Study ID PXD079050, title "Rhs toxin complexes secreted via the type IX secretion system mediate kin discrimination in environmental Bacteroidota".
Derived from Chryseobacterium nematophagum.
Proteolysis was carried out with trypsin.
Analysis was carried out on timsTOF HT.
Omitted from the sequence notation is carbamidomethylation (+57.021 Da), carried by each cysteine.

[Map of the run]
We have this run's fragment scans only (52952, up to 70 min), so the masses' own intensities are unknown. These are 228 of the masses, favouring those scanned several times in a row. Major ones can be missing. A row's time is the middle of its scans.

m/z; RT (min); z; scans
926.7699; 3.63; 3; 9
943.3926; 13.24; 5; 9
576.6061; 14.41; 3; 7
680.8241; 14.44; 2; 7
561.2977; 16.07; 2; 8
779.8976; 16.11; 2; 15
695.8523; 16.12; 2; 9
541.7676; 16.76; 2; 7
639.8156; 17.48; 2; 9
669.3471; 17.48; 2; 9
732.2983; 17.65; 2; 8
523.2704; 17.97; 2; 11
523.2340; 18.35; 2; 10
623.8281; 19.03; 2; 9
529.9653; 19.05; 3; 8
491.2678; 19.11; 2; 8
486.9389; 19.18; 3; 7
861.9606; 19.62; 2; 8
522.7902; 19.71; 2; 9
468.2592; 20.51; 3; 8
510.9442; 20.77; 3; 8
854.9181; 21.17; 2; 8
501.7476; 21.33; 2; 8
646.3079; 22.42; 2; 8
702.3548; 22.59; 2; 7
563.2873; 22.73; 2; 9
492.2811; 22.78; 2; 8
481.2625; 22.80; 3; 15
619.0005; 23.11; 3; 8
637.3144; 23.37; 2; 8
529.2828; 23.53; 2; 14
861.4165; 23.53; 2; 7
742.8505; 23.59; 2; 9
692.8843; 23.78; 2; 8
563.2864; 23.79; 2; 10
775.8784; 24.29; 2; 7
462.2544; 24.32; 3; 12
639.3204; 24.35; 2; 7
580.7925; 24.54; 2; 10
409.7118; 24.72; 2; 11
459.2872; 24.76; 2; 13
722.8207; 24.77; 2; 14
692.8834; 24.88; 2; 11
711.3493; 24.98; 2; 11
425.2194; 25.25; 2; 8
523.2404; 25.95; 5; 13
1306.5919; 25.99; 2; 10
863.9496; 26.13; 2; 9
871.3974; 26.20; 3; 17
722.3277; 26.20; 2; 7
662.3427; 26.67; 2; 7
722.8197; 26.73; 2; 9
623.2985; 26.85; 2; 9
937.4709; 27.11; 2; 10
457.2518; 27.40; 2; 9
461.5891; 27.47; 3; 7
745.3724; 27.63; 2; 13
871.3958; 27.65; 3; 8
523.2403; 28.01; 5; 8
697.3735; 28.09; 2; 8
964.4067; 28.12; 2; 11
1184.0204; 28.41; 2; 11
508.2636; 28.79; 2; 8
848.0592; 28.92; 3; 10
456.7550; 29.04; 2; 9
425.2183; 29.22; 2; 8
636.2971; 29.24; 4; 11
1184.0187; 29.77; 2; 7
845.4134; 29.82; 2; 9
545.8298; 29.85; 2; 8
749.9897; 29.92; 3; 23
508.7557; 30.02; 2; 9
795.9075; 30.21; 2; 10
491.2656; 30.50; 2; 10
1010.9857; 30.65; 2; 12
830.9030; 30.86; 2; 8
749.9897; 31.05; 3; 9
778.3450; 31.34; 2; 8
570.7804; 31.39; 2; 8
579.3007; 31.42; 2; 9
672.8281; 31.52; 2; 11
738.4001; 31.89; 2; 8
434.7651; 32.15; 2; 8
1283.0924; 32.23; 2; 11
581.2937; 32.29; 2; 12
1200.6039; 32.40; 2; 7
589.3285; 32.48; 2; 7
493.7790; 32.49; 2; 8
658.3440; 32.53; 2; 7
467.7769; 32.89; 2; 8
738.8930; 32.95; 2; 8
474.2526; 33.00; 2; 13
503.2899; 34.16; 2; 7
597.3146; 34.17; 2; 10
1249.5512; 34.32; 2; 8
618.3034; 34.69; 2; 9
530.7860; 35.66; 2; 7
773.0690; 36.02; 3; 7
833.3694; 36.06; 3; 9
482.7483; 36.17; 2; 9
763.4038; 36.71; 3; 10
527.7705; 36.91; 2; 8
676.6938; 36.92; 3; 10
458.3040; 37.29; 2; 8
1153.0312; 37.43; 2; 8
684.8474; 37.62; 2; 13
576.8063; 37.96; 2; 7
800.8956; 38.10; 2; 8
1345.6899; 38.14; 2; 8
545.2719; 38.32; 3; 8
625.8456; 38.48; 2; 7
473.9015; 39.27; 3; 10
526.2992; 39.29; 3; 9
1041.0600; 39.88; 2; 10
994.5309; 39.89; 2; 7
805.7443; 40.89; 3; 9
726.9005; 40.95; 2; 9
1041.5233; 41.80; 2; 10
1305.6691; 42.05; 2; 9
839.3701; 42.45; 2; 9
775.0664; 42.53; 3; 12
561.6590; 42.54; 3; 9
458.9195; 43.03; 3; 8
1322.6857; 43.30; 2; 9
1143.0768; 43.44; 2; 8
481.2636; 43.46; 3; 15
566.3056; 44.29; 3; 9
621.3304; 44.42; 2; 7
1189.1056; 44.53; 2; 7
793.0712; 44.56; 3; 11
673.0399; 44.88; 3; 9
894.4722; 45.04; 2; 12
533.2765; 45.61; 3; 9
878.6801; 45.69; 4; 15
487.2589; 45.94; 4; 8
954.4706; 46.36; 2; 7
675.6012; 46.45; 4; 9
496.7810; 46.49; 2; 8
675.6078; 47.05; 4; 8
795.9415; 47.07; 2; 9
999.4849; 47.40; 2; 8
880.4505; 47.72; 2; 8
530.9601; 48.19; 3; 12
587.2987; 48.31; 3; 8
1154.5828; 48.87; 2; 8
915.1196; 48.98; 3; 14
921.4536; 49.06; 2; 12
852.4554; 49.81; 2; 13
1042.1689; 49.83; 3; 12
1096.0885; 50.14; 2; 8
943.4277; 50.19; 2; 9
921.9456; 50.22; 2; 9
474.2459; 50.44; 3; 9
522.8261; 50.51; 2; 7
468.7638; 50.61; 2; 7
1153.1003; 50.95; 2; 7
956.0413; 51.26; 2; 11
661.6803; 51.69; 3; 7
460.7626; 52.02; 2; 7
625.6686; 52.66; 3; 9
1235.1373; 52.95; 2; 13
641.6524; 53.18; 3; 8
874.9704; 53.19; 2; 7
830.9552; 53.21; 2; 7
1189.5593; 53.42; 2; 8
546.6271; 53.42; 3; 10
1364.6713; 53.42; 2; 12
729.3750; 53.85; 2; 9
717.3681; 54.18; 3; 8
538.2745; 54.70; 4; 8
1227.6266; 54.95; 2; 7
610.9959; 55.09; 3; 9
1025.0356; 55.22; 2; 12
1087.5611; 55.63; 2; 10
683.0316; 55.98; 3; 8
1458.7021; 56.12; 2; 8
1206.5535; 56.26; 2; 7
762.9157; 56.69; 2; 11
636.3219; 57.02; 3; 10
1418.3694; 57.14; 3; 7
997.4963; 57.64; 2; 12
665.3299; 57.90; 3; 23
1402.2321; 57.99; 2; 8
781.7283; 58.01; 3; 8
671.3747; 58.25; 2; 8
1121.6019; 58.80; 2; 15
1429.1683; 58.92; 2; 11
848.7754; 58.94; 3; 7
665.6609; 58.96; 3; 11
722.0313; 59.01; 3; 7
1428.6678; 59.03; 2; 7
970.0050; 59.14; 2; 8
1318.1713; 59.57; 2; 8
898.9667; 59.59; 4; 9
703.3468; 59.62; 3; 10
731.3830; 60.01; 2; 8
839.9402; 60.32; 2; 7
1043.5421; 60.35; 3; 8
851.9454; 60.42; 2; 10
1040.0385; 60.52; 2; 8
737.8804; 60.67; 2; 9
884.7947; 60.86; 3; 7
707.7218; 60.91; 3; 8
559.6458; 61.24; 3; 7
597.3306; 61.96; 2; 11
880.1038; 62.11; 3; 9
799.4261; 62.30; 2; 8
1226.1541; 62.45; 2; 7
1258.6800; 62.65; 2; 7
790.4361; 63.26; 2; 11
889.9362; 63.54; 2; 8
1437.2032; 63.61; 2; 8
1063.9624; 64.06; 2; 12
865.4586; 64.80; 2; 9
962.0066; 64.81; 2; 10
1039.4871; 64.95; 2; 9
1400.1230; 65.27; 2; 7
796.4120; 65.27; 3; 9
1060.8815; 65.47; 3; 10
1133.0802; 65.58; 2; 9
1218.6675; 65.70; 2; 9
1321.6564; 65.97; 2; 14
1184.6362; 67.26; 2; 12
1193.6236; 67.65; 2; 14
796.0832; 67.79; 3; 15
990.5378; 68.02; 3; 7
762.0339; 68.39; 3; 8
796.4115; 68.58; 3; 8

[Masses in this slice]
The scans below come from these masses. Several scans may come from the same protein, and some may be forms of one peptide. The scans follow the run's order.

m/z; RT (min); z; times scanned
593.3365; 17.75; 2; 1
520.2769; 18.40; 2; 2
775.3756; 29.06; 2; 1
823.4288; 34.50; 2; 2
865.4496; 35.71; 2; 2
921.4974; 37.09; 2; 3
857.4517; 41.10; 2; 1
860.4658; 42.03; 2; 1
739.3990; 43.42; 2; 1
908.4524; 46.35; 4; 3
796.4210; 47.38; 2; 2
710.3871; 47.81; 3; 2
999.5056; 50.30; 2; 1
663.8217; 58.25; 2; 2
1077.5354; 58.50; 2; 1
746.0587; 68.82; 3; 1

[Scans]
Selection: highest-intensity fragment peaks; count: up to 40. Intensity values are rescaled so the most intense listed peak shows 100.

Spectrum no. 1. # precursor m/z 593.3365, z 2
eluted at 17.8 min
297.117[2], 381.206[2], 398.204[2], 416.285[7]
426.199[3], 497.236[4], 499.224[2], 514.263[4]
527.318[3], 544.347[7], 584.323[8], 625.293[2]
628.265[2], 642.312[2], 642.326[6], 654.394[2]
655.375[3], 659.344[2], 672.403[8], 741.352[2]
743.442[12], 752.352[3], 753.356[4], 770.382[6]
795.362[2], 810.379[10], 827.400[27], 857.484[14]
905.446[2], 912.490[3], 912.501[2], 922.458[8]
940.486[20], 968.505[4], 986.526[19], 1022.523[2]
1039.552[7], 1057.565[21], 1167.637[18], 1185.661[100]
Ion assignments: {"y4": 416.285, "y5": 544.347, "y6": 672.403, "y7": 743.442, "y8": 857.484, "y9": 986.526, "y10": 1057.565, "b5": 514.263, "b6": 642.326, "b7": 770.382, "b8": 827.400, "b9": 940.486, "b10": 1039.552, "y5-NH3": 527.318, "y6-NH3": 655.375, "b4-NH3": 426.199, "b5-NH3": 497.236, "b6-NH3": 625.293, "b7-NH3": 753.356, "b8-NH3": 810.379, "b10-NH3": 1022.523, "a9": 912.490, "prec-H2O(2+)": 584.323, "prec": 1185.661}
Candidates, best first: {"KAENAQQGIVK": "near certain, 99%"}
Protein: Beta-glucosidase (D1632_13005, A0A3M7L715)

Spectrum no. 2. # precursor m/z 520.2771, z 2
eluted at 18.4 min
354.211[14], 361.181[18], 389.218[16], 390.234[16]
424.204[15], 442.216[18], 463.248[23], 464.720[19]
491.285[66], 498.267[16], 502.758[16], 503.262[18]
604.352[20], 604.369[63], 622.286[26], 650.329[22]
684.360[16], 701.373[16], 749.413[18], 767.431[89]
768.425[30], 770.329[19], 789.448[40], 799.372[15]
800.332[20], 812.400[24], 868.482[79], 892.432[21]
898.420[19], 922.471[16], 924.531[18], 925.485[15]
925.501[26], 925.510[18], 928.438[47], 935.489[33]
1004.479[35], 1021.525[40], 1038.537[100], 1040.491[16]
Ion assignments: {"y3": 390.234, "y4": 491.285, "y5": 604.369, "y6": 767.431, "y7": 868.482, "y8": 925.501, "y8(2+)": 463.248, "y6-H2O": 749.413}
Candidates, best first: {"NGTYLTDKK": "near certain, 99%"}
Protein: Beta-glucosidase (D1632_13005, A0A3M7L715)

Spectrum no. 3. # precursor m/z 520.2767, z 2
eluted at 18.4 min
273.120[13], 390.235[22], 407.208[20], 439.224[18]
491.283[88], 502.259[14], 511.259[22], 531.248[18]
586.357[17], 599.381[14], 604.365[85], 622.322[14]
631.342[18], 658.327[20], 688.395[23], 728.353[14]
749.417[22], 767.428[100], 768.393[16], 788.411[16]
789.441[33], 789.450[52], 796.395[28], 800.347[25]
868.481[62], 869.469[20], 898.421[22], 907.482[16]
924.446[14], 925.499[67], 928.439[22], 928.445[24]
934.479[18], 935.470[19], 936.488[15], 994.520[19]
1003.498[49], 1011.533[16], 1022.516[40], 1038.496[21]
The same precursor as scan 2 and at about the same time. Shared peaks include scan 2's y3, y4, y5, y6, y7 and y8.
Ion assignments: {"y3": 390.235, "y4": 491.283, "y5": 604.365, "y6": 767.428, "y7": 868.481, "y8": 925.499, "b3": 273.120, "y5-H2O": 586.357, "y6-H2O": 749.417, "y8-H2O": 907.482}
Candidates, best first: {"NGTYLTDKK": "near certain, 99%"}
Protein: Beta-glucosidase (D1632_13005, A0A3M7L715)

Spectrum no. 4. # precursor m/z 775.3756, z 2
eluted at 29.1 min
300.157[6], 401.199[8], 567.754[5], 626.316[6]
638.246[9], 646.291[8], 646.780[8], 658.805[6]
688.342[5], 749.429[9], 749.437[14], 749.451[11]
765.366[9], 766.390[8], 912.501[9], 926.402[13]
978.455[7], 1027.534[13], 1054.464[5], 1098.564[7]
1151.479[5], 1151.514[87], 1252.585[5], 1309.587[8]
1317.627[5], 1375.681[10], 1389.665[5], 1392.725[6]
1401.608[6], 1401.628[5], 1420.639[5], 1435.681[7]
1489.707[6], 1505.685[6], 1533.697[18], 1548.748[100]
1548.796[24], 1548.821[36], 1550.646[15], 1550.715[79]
Ion assignments: {"y7": 749.437, "y8": 912.501, "y9": 1027.534, "y10": 1098.564, "y12": 1375.681, "y12(2+)": 688.342, "b6": 638.246, "b10": 1054.464}
Candidates, best first: {"SSNYADYPVGAHIR": "very likely, 90%"}
Protein: DUF5689 domain-containing protein (D1632_03220, A0A3M7LE35)

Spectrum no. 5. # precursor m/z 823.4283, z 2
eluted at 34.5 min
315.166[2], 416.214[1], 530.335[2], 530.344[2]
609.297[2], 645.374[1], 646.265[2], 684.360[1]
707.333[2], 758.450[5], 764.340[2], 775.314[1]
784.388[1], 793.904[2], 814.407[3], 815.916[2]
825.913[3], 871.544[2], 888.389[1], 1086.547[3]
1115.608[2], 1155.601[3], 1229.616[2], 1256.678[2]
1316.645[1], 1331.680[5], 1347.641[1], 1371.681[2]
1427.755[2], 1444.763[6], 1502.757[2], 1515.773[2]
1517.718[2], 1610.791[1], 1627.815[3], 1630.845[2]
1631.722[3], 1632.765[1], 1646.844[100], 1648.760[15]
Ion assignments: {"y4": 530.344, "y5": 645.374, "y6": 758.450, "y7": 871.544, "y9": 1115.608, "y11": 1331.680, "y12": 1444.763, "b3": 315.166, "b4": 416.214, "b6": 646.265, "b7": 775.314, "b8": 888.389, "b12": 1371.681, "y12-NH3": 1427.755, "prec-H2O(2+)": 814.407}
Candidates, best first: {"SNITDDELLDRVQK": "near certain, 99%"}
Protein: Beta-glucosidase (D1632_13005, A0A3M7L715)

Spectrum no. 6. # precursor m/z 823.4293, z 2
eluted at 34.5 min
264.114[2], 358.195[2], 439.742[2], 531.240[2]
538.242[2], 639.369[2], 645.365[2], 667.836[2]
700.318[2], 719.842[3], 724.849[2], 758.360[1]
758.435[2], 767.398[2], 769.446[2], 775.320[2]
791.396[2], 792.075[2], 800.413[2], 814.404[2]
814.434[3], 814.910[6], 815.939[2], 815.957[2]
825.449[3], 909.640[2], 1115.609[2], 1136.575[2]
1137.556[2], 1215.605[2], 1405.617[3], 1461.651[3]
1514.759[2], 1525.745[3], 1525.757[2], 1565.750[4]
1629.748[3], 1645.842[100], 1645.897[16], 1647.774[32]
Same precursor as scan 5 and at about the same time. Recurring here: scan 5's b7, y5 and y9.
Ion assignments: {"y5": 645.365, "y9": 1115.609, "b5": 531.240, "b7": 775.320, "prec-H2O(2+)": 814.404, "prec-NH3(2+)": 814.910, "prec": 1645.842}
Candidates, best first: {"SNITDDELLDRVQK": "toss-up, 60%"}
Protein: Beta-glucosidase (D1632_13005, A0A3M7L715), if the peptide is right

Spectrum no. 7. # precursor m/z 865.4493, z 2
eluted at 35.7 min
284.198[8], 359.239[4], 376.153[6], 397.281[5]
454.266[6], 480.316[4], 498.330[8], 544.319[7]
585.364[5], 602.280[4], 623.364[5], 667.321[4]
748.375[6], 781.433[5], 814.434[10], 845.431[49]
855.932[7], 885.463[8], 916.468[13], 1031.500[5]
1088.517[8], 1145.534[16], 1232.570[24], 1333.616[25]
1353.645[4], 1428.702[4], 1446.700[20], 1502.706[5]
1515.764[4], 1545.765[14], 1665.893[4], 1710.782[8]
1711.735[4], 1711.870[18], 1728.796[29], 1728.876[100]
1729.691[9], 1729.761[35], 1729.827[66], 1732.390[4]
Ion assignments: {"y3": 359.239, "y5": 544.319, "y7": 748.375, "y8": 845.431, "y9": 916.468, "y10": 1031.500, "y11": 1088.517, "y12": 1145.534, "y13": 1232.570, "y14": 1333.616, "y14(2+)": 667.321, "y15": 1446.700, "y16": 1545.765, "b3": 284.198, "b4": 397.281, "b5": 498.330, "b6": 585.364, "b9": 814.434, "b10": 885.463, "y8-CH4SO": 781.433, "y15-H2O": 1428.702, "b5-H2O": 480.316, "b15-H2O": 1353.645}
Candidates, best first: {"IAVLTSGGDAPGM[+15.9949]NAALR": "near certain, 99%"}
Protein: ATP-dependent 6-phosphofructokinase (pfkA, A0A3M7L7P1)

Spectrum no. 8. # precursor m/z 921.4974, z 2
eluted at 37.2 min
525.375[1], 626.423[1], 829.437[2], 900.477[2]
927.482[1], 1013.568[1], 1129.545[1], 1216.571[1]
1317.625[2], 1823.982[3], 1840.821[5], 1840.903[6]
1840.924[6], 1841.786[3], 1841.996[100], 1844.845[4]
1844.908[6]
Ion assignments: {"y8": 829.437, "y9": 900.477, "y12": 1129.545, "y13": 1216.571, "y14": 1317.625, "b5": 525.375, "b6": 626.423, "b11": 1013.568, "prec": 1841.996}
Candidates, best first: {"KIAVLTSGGDAPGMNAALR": "very likely, 90%"}
Protein: ATP-dependent 6-phosphofructokinase (pfkA, A0A3M7L7P1)

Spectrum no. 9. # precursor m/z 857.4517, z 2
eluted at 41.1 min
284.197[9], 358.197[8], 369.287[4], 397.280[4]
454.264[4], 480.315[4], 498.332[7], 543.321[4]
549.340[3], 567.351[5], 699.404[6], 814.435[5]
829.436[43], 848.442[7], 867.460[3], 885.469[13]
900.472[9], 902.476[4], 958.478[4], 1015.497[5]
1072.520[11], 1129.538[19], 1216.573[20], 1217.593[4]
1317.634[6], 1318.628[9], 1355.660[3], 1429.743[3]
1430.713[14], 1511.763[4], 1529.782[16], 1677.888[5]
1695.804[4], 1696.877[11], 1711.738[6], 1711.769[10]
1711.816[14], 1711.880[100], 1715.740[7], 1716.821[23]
Relative to scan 7, the neutral mass is about 16.00 Da lighter. Shared peaks include scan 7's b3, b4, b5, b9 and b10. Shifted by that mass: that scan's y8 to 829.436, y9 to 900.472, y10 to 1015.497, y11 to 1072.520, y12 to 1129.538.
Ion assignments: {"y8": 829.436, "y9": 900.472, "y10": 1015.497, "y11": 1072.520, "y12": 1129.538, "y13": 1216.573, "y14": 1317.634, "y15": 1430.713, "y16": 1529.782, "b3": 284.197, "b4": 397.280, "b5": 498.332, "b8": 699.404, "b9": 814.435, "b10": 885.469, "b15": 1355.660, "y16-H2O": 1511.763, "b5-H2O": 480.315, "b6-H2O": 567.351, "b10-H2O": 867.460, "a4": 369.287, "prec-H2O(2+)": 848.442, "y14 isotope": 1318.628}
Candidates, best first: {"IAVLTSGGDAPGMNAALR": "near certain, 99%"}
Protein: ATP-dependent 6-phosphofructokinase (pfkA, A0A3M7L7P1)

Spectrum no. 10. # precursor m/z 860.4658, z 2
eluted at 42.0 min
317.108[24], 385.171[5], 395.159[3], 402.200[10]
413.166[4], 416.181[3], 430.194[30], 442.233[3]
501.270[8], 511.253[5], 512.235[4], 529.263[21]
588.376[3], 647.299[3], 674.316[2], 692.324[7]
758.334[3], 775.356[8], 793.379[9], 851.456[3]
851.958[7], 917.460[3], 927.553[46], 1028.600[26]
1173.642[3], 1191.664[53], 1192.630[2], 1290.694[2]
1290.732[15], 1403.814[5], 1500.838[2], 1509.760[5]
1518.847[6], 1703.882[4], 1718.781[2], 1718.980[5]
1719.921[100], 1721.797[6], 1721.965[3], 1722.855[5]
Ion assignments: {"y5": 588.376, "y8": 927.553, "y9": 1028.600, "y10": 1191.664, "y11": 1290.732, "y12": 1403.814, "y13": 1518.847, "b3": 317.108, "b4": 430.194, "b5": 529.263, "b6": 692.324, "b7": 793.379, "y10-H2O": 1173.642, "y13-H2O": 1500.838, "b4-NH3": 413.166, "b5-H2O": 511.253, "b5-NH3": 512.235, "b6-H2O": 674.316, "b7-H2O": 775.356, "a4": 402.200, "a5": 501.270, "prec-H2O(2+)": 851.456, "prec-NH3(2+)": 851.958, "prec": 1719.921, "int(NDLV)": 442.233}
Candidates, best first: {"SNDLVYTPIEEAIKK": "near certain, 99%"}
Protein: ATP-dependent 6-phosphofructokinase (pfkA, A0A3M7L7P1)

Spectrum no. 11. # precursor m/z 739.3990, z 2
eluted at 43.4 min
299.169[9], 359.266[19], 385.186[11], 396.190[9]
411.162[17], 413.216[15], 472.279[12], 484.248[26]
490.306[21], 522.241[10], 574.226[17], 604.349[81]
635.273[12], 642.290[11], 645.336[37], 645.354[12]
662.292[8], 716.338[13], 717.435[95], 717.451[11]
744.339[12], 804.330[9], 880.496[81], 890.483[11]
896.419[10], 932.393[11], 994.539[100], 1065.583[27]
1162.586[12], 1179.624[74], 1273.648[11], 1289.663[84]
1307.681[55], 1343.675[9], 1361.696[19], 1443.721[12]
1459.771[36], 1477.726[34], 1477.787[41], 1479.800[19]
Ion assignments: {"y3": 359.266, "y4": 490.306, "y5": 604.349, "y6": 717.435, "y7": 880.496, "y8": 994.539, "y9": 1065.583, "y10": 1179.624, "y11": 1307.681, "b3": 299.169, "b4": 413.216, "b5": 484.248, "y10-NH3": 1162.586, "y12-NH3": 1361.696, "b4-NH3": 396.190, "b7-NH3": 744.339, "prec": 1477.787, "int(AQNA)": 385.186, "int(YINM)": 522.241}
Candidates, best first: {"VAQNANYINMLVK": "near certain, 99%"}
Protein: DUF5689 domain-containing protein (D1632_03220, A0A3M7LE35)

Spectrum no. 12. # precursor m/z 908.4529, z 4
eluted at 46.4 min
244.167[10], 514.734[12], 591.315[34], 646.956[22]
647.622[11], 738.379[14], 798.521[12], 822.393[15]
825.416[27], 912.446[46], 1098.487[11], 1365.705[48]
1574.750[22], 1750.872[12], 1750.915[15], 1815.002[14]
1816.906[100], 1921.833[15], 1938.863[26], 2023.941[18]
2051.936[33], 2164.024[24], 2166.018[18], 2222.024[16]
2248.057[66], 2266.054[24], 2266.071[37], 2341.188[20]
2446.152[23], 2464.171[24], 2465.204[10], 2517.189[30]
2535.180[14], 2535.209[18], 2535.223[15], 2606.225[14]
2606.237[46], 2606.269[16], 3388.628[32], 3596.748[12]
Ion assignments: {"y2": 244.167, "y5": 591.315, "y6": 738.379, "y7": 825.416, "y8": 912.446, "y13": 1365.705, "y22": 2341.188, "y32": 3388.628, "b18": 1938.863, "b18(3+)": 646.956, "b19": 2051.936, "b21": 2266.071, "b23": 2464.171, "b24": 2535.209, "b25": 2606.237, "b18-NH3": 1921.833, "b21-H2O": 2248.057, "b23-H2O": 2446.152, "b24-H2O": 2517.189, "a19": 2023.941}
Candidates, best first: {"NKDGSVGYNAHFPQNDHGIITPTAALSSFPYSPK": "very likely, 90%"}
Protein: Beta-glucosidase (D1632_13005, A0A3M7L715)

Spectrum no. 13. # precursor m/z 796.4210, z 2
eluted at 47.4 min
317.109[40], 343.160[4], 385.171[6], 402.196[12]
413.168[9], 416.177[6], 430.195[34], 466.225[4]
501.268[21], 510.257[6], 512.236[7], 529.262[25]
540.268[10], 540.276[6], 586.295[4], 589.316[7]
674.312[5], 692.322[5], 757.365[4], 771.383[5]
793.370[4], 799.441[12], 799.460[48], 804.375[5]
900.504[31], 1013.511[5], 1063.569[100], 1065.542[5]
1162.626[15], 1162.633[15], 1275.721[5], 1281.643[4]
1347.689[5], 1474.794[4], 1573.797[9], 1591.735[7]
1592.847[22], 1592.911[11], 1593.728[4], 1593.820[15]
Relative to scan 10, this peptide measures about 128.09 Da lighter. The peaks in common include that scan's b3, b4, b5, b6 and b7. Shifted by that mass: scan 10's y8 to 799.460 (y7 here), y9 to 900.504 (y8 here), y10 to 1063.569 (y9 here), y11 to 1162.633 (y10 here), y12 to 1275.721 (y11 here).
Ion assignments: {"y5": 589.316, "y7": 799.460, "y8": 900.504, "y9": 1063.569, "y10": 1162.633, "y11": 1275.721, "b3": 317.109, "b4": 430.195, "b5": 529.262, "b6": 692.322, "b7": 793.370, "b4-NH3": 413.168, "b5-NH3": 512.236, "b6-H2O": 674.312, "a4": 402.196, "a5": 501.268, "int(NDL)": 343.160, "int(PIEEA)": 540.268}
Candidates, best first: {"SNDLVYTPIEEAIK": "very likely, 90%"}
Protein: ATP-dependent 6-phosphofructokinase (pfkA, A0A3M7L7P1)

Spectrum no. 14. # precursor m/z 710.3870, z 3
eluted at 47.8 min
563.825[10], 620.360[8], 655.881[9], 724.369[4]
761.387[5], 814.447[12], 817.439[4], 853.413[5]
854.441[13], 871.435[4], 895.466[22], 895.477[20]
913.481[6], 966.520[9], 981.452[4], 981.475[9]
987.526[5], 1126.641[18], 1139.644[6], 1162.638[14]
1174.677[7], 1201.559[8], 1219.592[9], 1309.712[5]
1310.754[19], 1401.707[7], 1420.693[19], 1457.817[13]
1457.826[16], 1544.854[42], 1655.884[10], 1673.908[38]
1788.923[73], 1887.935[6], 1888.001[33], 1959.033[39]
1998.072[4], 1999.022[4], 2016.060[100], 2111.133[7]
Ion assignments: {"y7": 814.447, "y10": 1126.641, "y10(2+)": 563.825, "y11(2+)": 620.360, "y12": 1310.754, "y12(2+)": 655.881, "y13": 1457.826, "y14": 1544.854, "y15": 1673.908, "y16": 1788.923, "y17": 1888.001, "y18": 1959.033, "y19": 2016.060, "y15-H2O": 1655.884, "y19-H2O": 1998.072, "y19-NH3": 1999.022}
Candidates, best first: {"IGAVDESFAIGRVPESLVNR": "near certain, 99%"}
Protein: DUF5689 domain-containing protein (D1632_03220, A0A3M7LE35)

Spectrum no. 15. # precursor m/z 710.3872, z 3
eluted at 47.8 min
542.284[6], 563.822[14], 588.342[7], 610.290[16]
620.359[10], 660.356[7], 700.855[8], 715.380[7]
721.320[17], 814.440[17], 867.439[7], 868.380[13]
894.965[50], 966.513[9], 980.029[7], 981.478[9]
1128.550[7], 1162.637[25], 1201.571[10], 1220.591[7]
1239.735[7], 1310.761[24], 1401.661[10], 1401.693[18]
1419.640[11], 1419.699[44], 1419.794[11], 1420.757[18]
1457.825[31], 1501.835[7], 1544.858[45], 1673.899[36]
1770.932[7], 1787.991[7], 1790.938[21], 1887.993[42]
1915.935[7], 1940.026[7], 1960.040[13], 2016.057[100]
Same precursor as scan 14 and at about the same time. Shared peaks include that scan's y10(2+), y11(2+), y12, y13, y14, y15, y17 and y19.
Ion assignments: {"y5": 588.342, "y7": 814.440, "y10(2+)": 563.822, "y11": 1239.735, "y11(2+)": 620.359, "y12": 1310.761, "y13": 1457.825, "y14": 1544.858, "y15": 1673.899, "y16(2+)": 894.965, "y17": 1887.993, "y18(2+)": 980.029, "y19": 2016.057, "y16-H2O": 1770.932}
Candidates, best first: {"IGAVDESFAIGRVPESLVNR": "near certain, 99%"}
Protein: DUF5689 domain-containing protein (D1632_03220, A0A3M7LE35)

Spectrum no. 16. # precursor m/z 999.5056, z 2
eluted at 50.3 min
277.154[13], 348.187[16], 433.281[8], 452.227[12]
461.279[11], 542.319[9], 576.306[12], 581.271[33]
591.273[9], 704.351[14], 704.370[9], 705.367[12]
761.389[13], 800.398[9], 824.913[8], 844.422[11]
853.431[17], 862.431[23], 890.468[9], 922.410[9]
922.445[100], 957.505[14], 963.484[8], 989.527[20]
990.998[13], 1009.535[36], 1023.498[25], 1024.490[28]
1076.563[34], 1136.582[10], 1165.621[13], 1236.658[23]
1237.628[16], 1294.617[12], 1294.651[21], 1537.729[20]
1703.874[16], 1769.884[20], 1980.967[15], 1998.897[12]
Ion assignments: {"y3": 452.227, "y4": 581.271, "y7": 922.445, "y8": 1023.498, "y9": 1136.582, "y10": 1237.628, "y11": 1294.651, "y13": 1537.729, "b2": 277.154, "b3": 348.187, "b4": 461.279, "b5": 576.306, "b6": 704.370, "b7": 761.389, "b8": 862.431, "b10": 1076.563, "y15-H2O": 1703.874, "b8-H2O": 844.422, "b9-H2O": 957.505, "a4": 433.281, "prec-NH3(2+)": 990.998}
Candidates, best first: {"YLAIDQGTITPMIENYR": "near certain, 99%"}
Protein: Beta-glucosidase (D1632_13005, A0A3M7L715)
Probable co-eluting peptide: LLVSEGYAGVGVYNLSTGAK (2+, m/z 999.53): b5 542.319, b9 890.468, b10 989.527, y10 1009.535, y12 1165.621, y13 1236.658

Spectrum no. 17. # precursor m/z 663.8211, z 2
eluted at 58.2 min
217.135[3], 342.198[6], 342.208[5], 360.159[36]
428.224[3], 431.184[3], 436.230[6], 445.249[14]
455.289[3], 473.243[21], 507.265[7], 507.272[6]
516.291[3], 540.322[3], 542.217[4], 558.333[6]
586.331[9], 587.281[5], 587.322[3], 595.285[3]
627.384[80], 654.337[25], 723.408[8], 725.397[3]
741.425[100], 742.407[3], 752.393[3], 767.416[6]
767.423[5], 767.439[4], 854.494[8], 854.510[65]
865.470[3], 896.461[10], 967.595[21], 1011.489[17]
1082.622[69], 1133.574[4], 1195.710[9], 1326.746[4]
Ion assignments: {"y3": 436.230, "y4": 507.265, "y5": 654.337, "y6": 767.423, "y7": 896.461, "y8": 1011.489, "b4": 431.184, "b5-H2O": 542.217}
Candidates, best first: {"DSIDELFANFR": "very likely, 90%"}
Protein: ATP-dependent 6-phosphofructokinase (pfkA, A0A3M7L7P1)
Probable co-eluting peptide: MIDLLNPEILR (2+, m/z 663.88): b3 360.159, b4 473.243, y5 627.384, y6 741.425, y7 854.510, y8 967.595, y9 1082.622, y10 1195.710

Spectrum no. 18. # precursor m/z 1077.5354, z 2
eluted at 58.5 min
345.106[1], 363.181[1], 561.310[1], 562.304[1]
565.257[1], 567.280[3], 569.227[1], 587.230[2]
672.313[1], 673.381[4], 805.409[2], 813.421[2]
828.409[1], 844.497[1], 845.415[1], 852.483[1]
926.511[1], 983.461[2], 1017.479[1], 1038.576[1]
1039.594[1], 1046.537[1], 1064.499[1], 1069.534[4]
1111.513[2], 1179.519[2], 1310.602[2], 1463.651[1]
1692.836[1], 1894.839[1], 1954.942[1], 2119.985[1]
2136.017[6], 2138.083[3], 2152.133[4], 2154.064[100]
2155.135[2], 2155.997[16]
Ion assignments: {"y3": 363.181, "y5": 565.257, "y10": 1064.499, "y11": 1179.519, "y16": 1692.836, "b6": 561.310, "b9": 844.497, "y14-NH3": 1463.651, "y19-H2O(2+)": 983.461, "prec": 2154.064}
Candidates, best first: {"LGYGAVIGLMDGQTNVMAGMR": "very likely, 90%"}
Protein: ATP-dependent 6-phosphofructokinase (pfkA, A0A3M7L7P1)

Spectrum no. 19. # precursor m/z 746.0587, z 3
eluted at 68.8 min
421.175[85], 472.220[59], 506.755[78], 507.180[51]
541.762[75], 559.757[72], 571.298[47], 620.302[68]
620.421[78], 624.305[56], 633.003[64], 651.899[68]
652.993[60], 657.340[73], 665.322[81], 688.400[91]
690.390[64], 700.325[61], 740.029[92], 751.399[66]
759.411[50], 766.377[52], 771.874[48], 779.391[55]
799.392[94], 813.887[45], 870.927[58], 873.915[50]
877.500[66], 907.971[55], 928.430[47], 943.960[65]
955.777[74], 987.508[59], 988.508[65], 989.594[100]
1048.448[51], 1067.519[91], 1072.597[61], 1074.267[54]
Ion assignments: {"y9": 989.594, "b5": 472.220, "b7": 700.325, "b8": 799.392, "b9": 928.430, "b12(2+)": 624.305, "y19-NH3(2+)": 988.508, "b11-H2O(2+)": 541.762, "b15-NH3(2+)": 766.377, "b18-NH3(2+)": 907.971}
Candidates, best first: {"KDNGGDLVETAFLTSGILMVR": "very likely, 90%"}
Protein: Beta-glucosidase (D1632_13005, A0A3M7L715)

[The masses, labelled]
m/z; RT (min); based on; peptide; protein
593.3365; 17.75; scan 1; KAENAQQGIVK; Beta-glucosidase (A0A3M7L715)
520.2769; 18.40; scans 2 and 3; NGTYLTDKK; Beta-glucosidase (A0A3M7L715)
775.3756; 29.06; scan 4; SSNYADYPVGAHIR; DUF5689 domain-containing protein (A0A3M7LE35)
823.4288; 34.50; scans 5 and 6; SNITDDELLDRVQK; Beta-glucosidase (A0A3M7L715)
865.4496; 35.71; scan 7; IAVLTSGGDAPGM[+15.9949]NAALR; pfkA
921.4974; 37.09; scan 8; KIAVLTSGGDAPGMNAALR; pfkA
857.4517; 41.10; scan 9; IAVLTSGGDAPGMNAALR; pfkA
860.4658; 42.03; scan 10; SNDLVYTPIEEAIKK; pfkA
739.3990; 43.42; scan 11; VAQNANYINMLVK; DUF5689 domain-containing protein (A0A3M7LE35)
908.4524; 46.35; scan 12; NKDGSVGYNAHFPQNDHGIITPTAALSSFPYSPK; Beta-glucosidase (A0A3M7L715)
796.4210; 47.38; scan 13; SNDLVYTPIEEAIK; pfkA
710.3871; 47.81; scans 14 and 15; IGAVDESFAIGRVPESLVNR; DUF5689 domain-containing protein (A0A3M7LE35)
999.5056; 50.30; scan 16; YLAIDQGTITPMIENYR; Beta-glucosidase (A0A3M7L715)
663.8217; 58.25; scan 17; DSIDELFANFR; pfkA
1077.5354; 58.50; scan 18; LGYGAVIGLMDGQTNVMAGMR; pfkA
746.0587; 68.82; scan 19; KDNGGDLVETAFLTSGILMVR; Beta-glucosidase (A0A3M7L715)

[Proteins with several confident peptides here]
- Scans 1, 2, 3, 5, 12, 16 and 19: 6 peptides of Beta-glucosidase (D1632_13005, A0A3M7L715). These scans cover residues 25-49, 148-168, 254-262, 344-377 and 415-431 of its 462 residues. Scan 6 may belong here too.
- Scans 4, 11, 14 and 15: 3 peptides of DUF5689 domain-containing protein (D1632_03220, A0A3M7LE35). These scans cover residues 105-118, 135-154 and 180-192 of its 436 residues.
- Scans 7, 8, 9, 10, 13, 17 and 18: 6 peptides of ATP-dependent 6-phosphofructokinase (pfkA, A0A3M7L7P1). These scans cover residues 8-26, 202-212 and 276-311 of its 328 residues.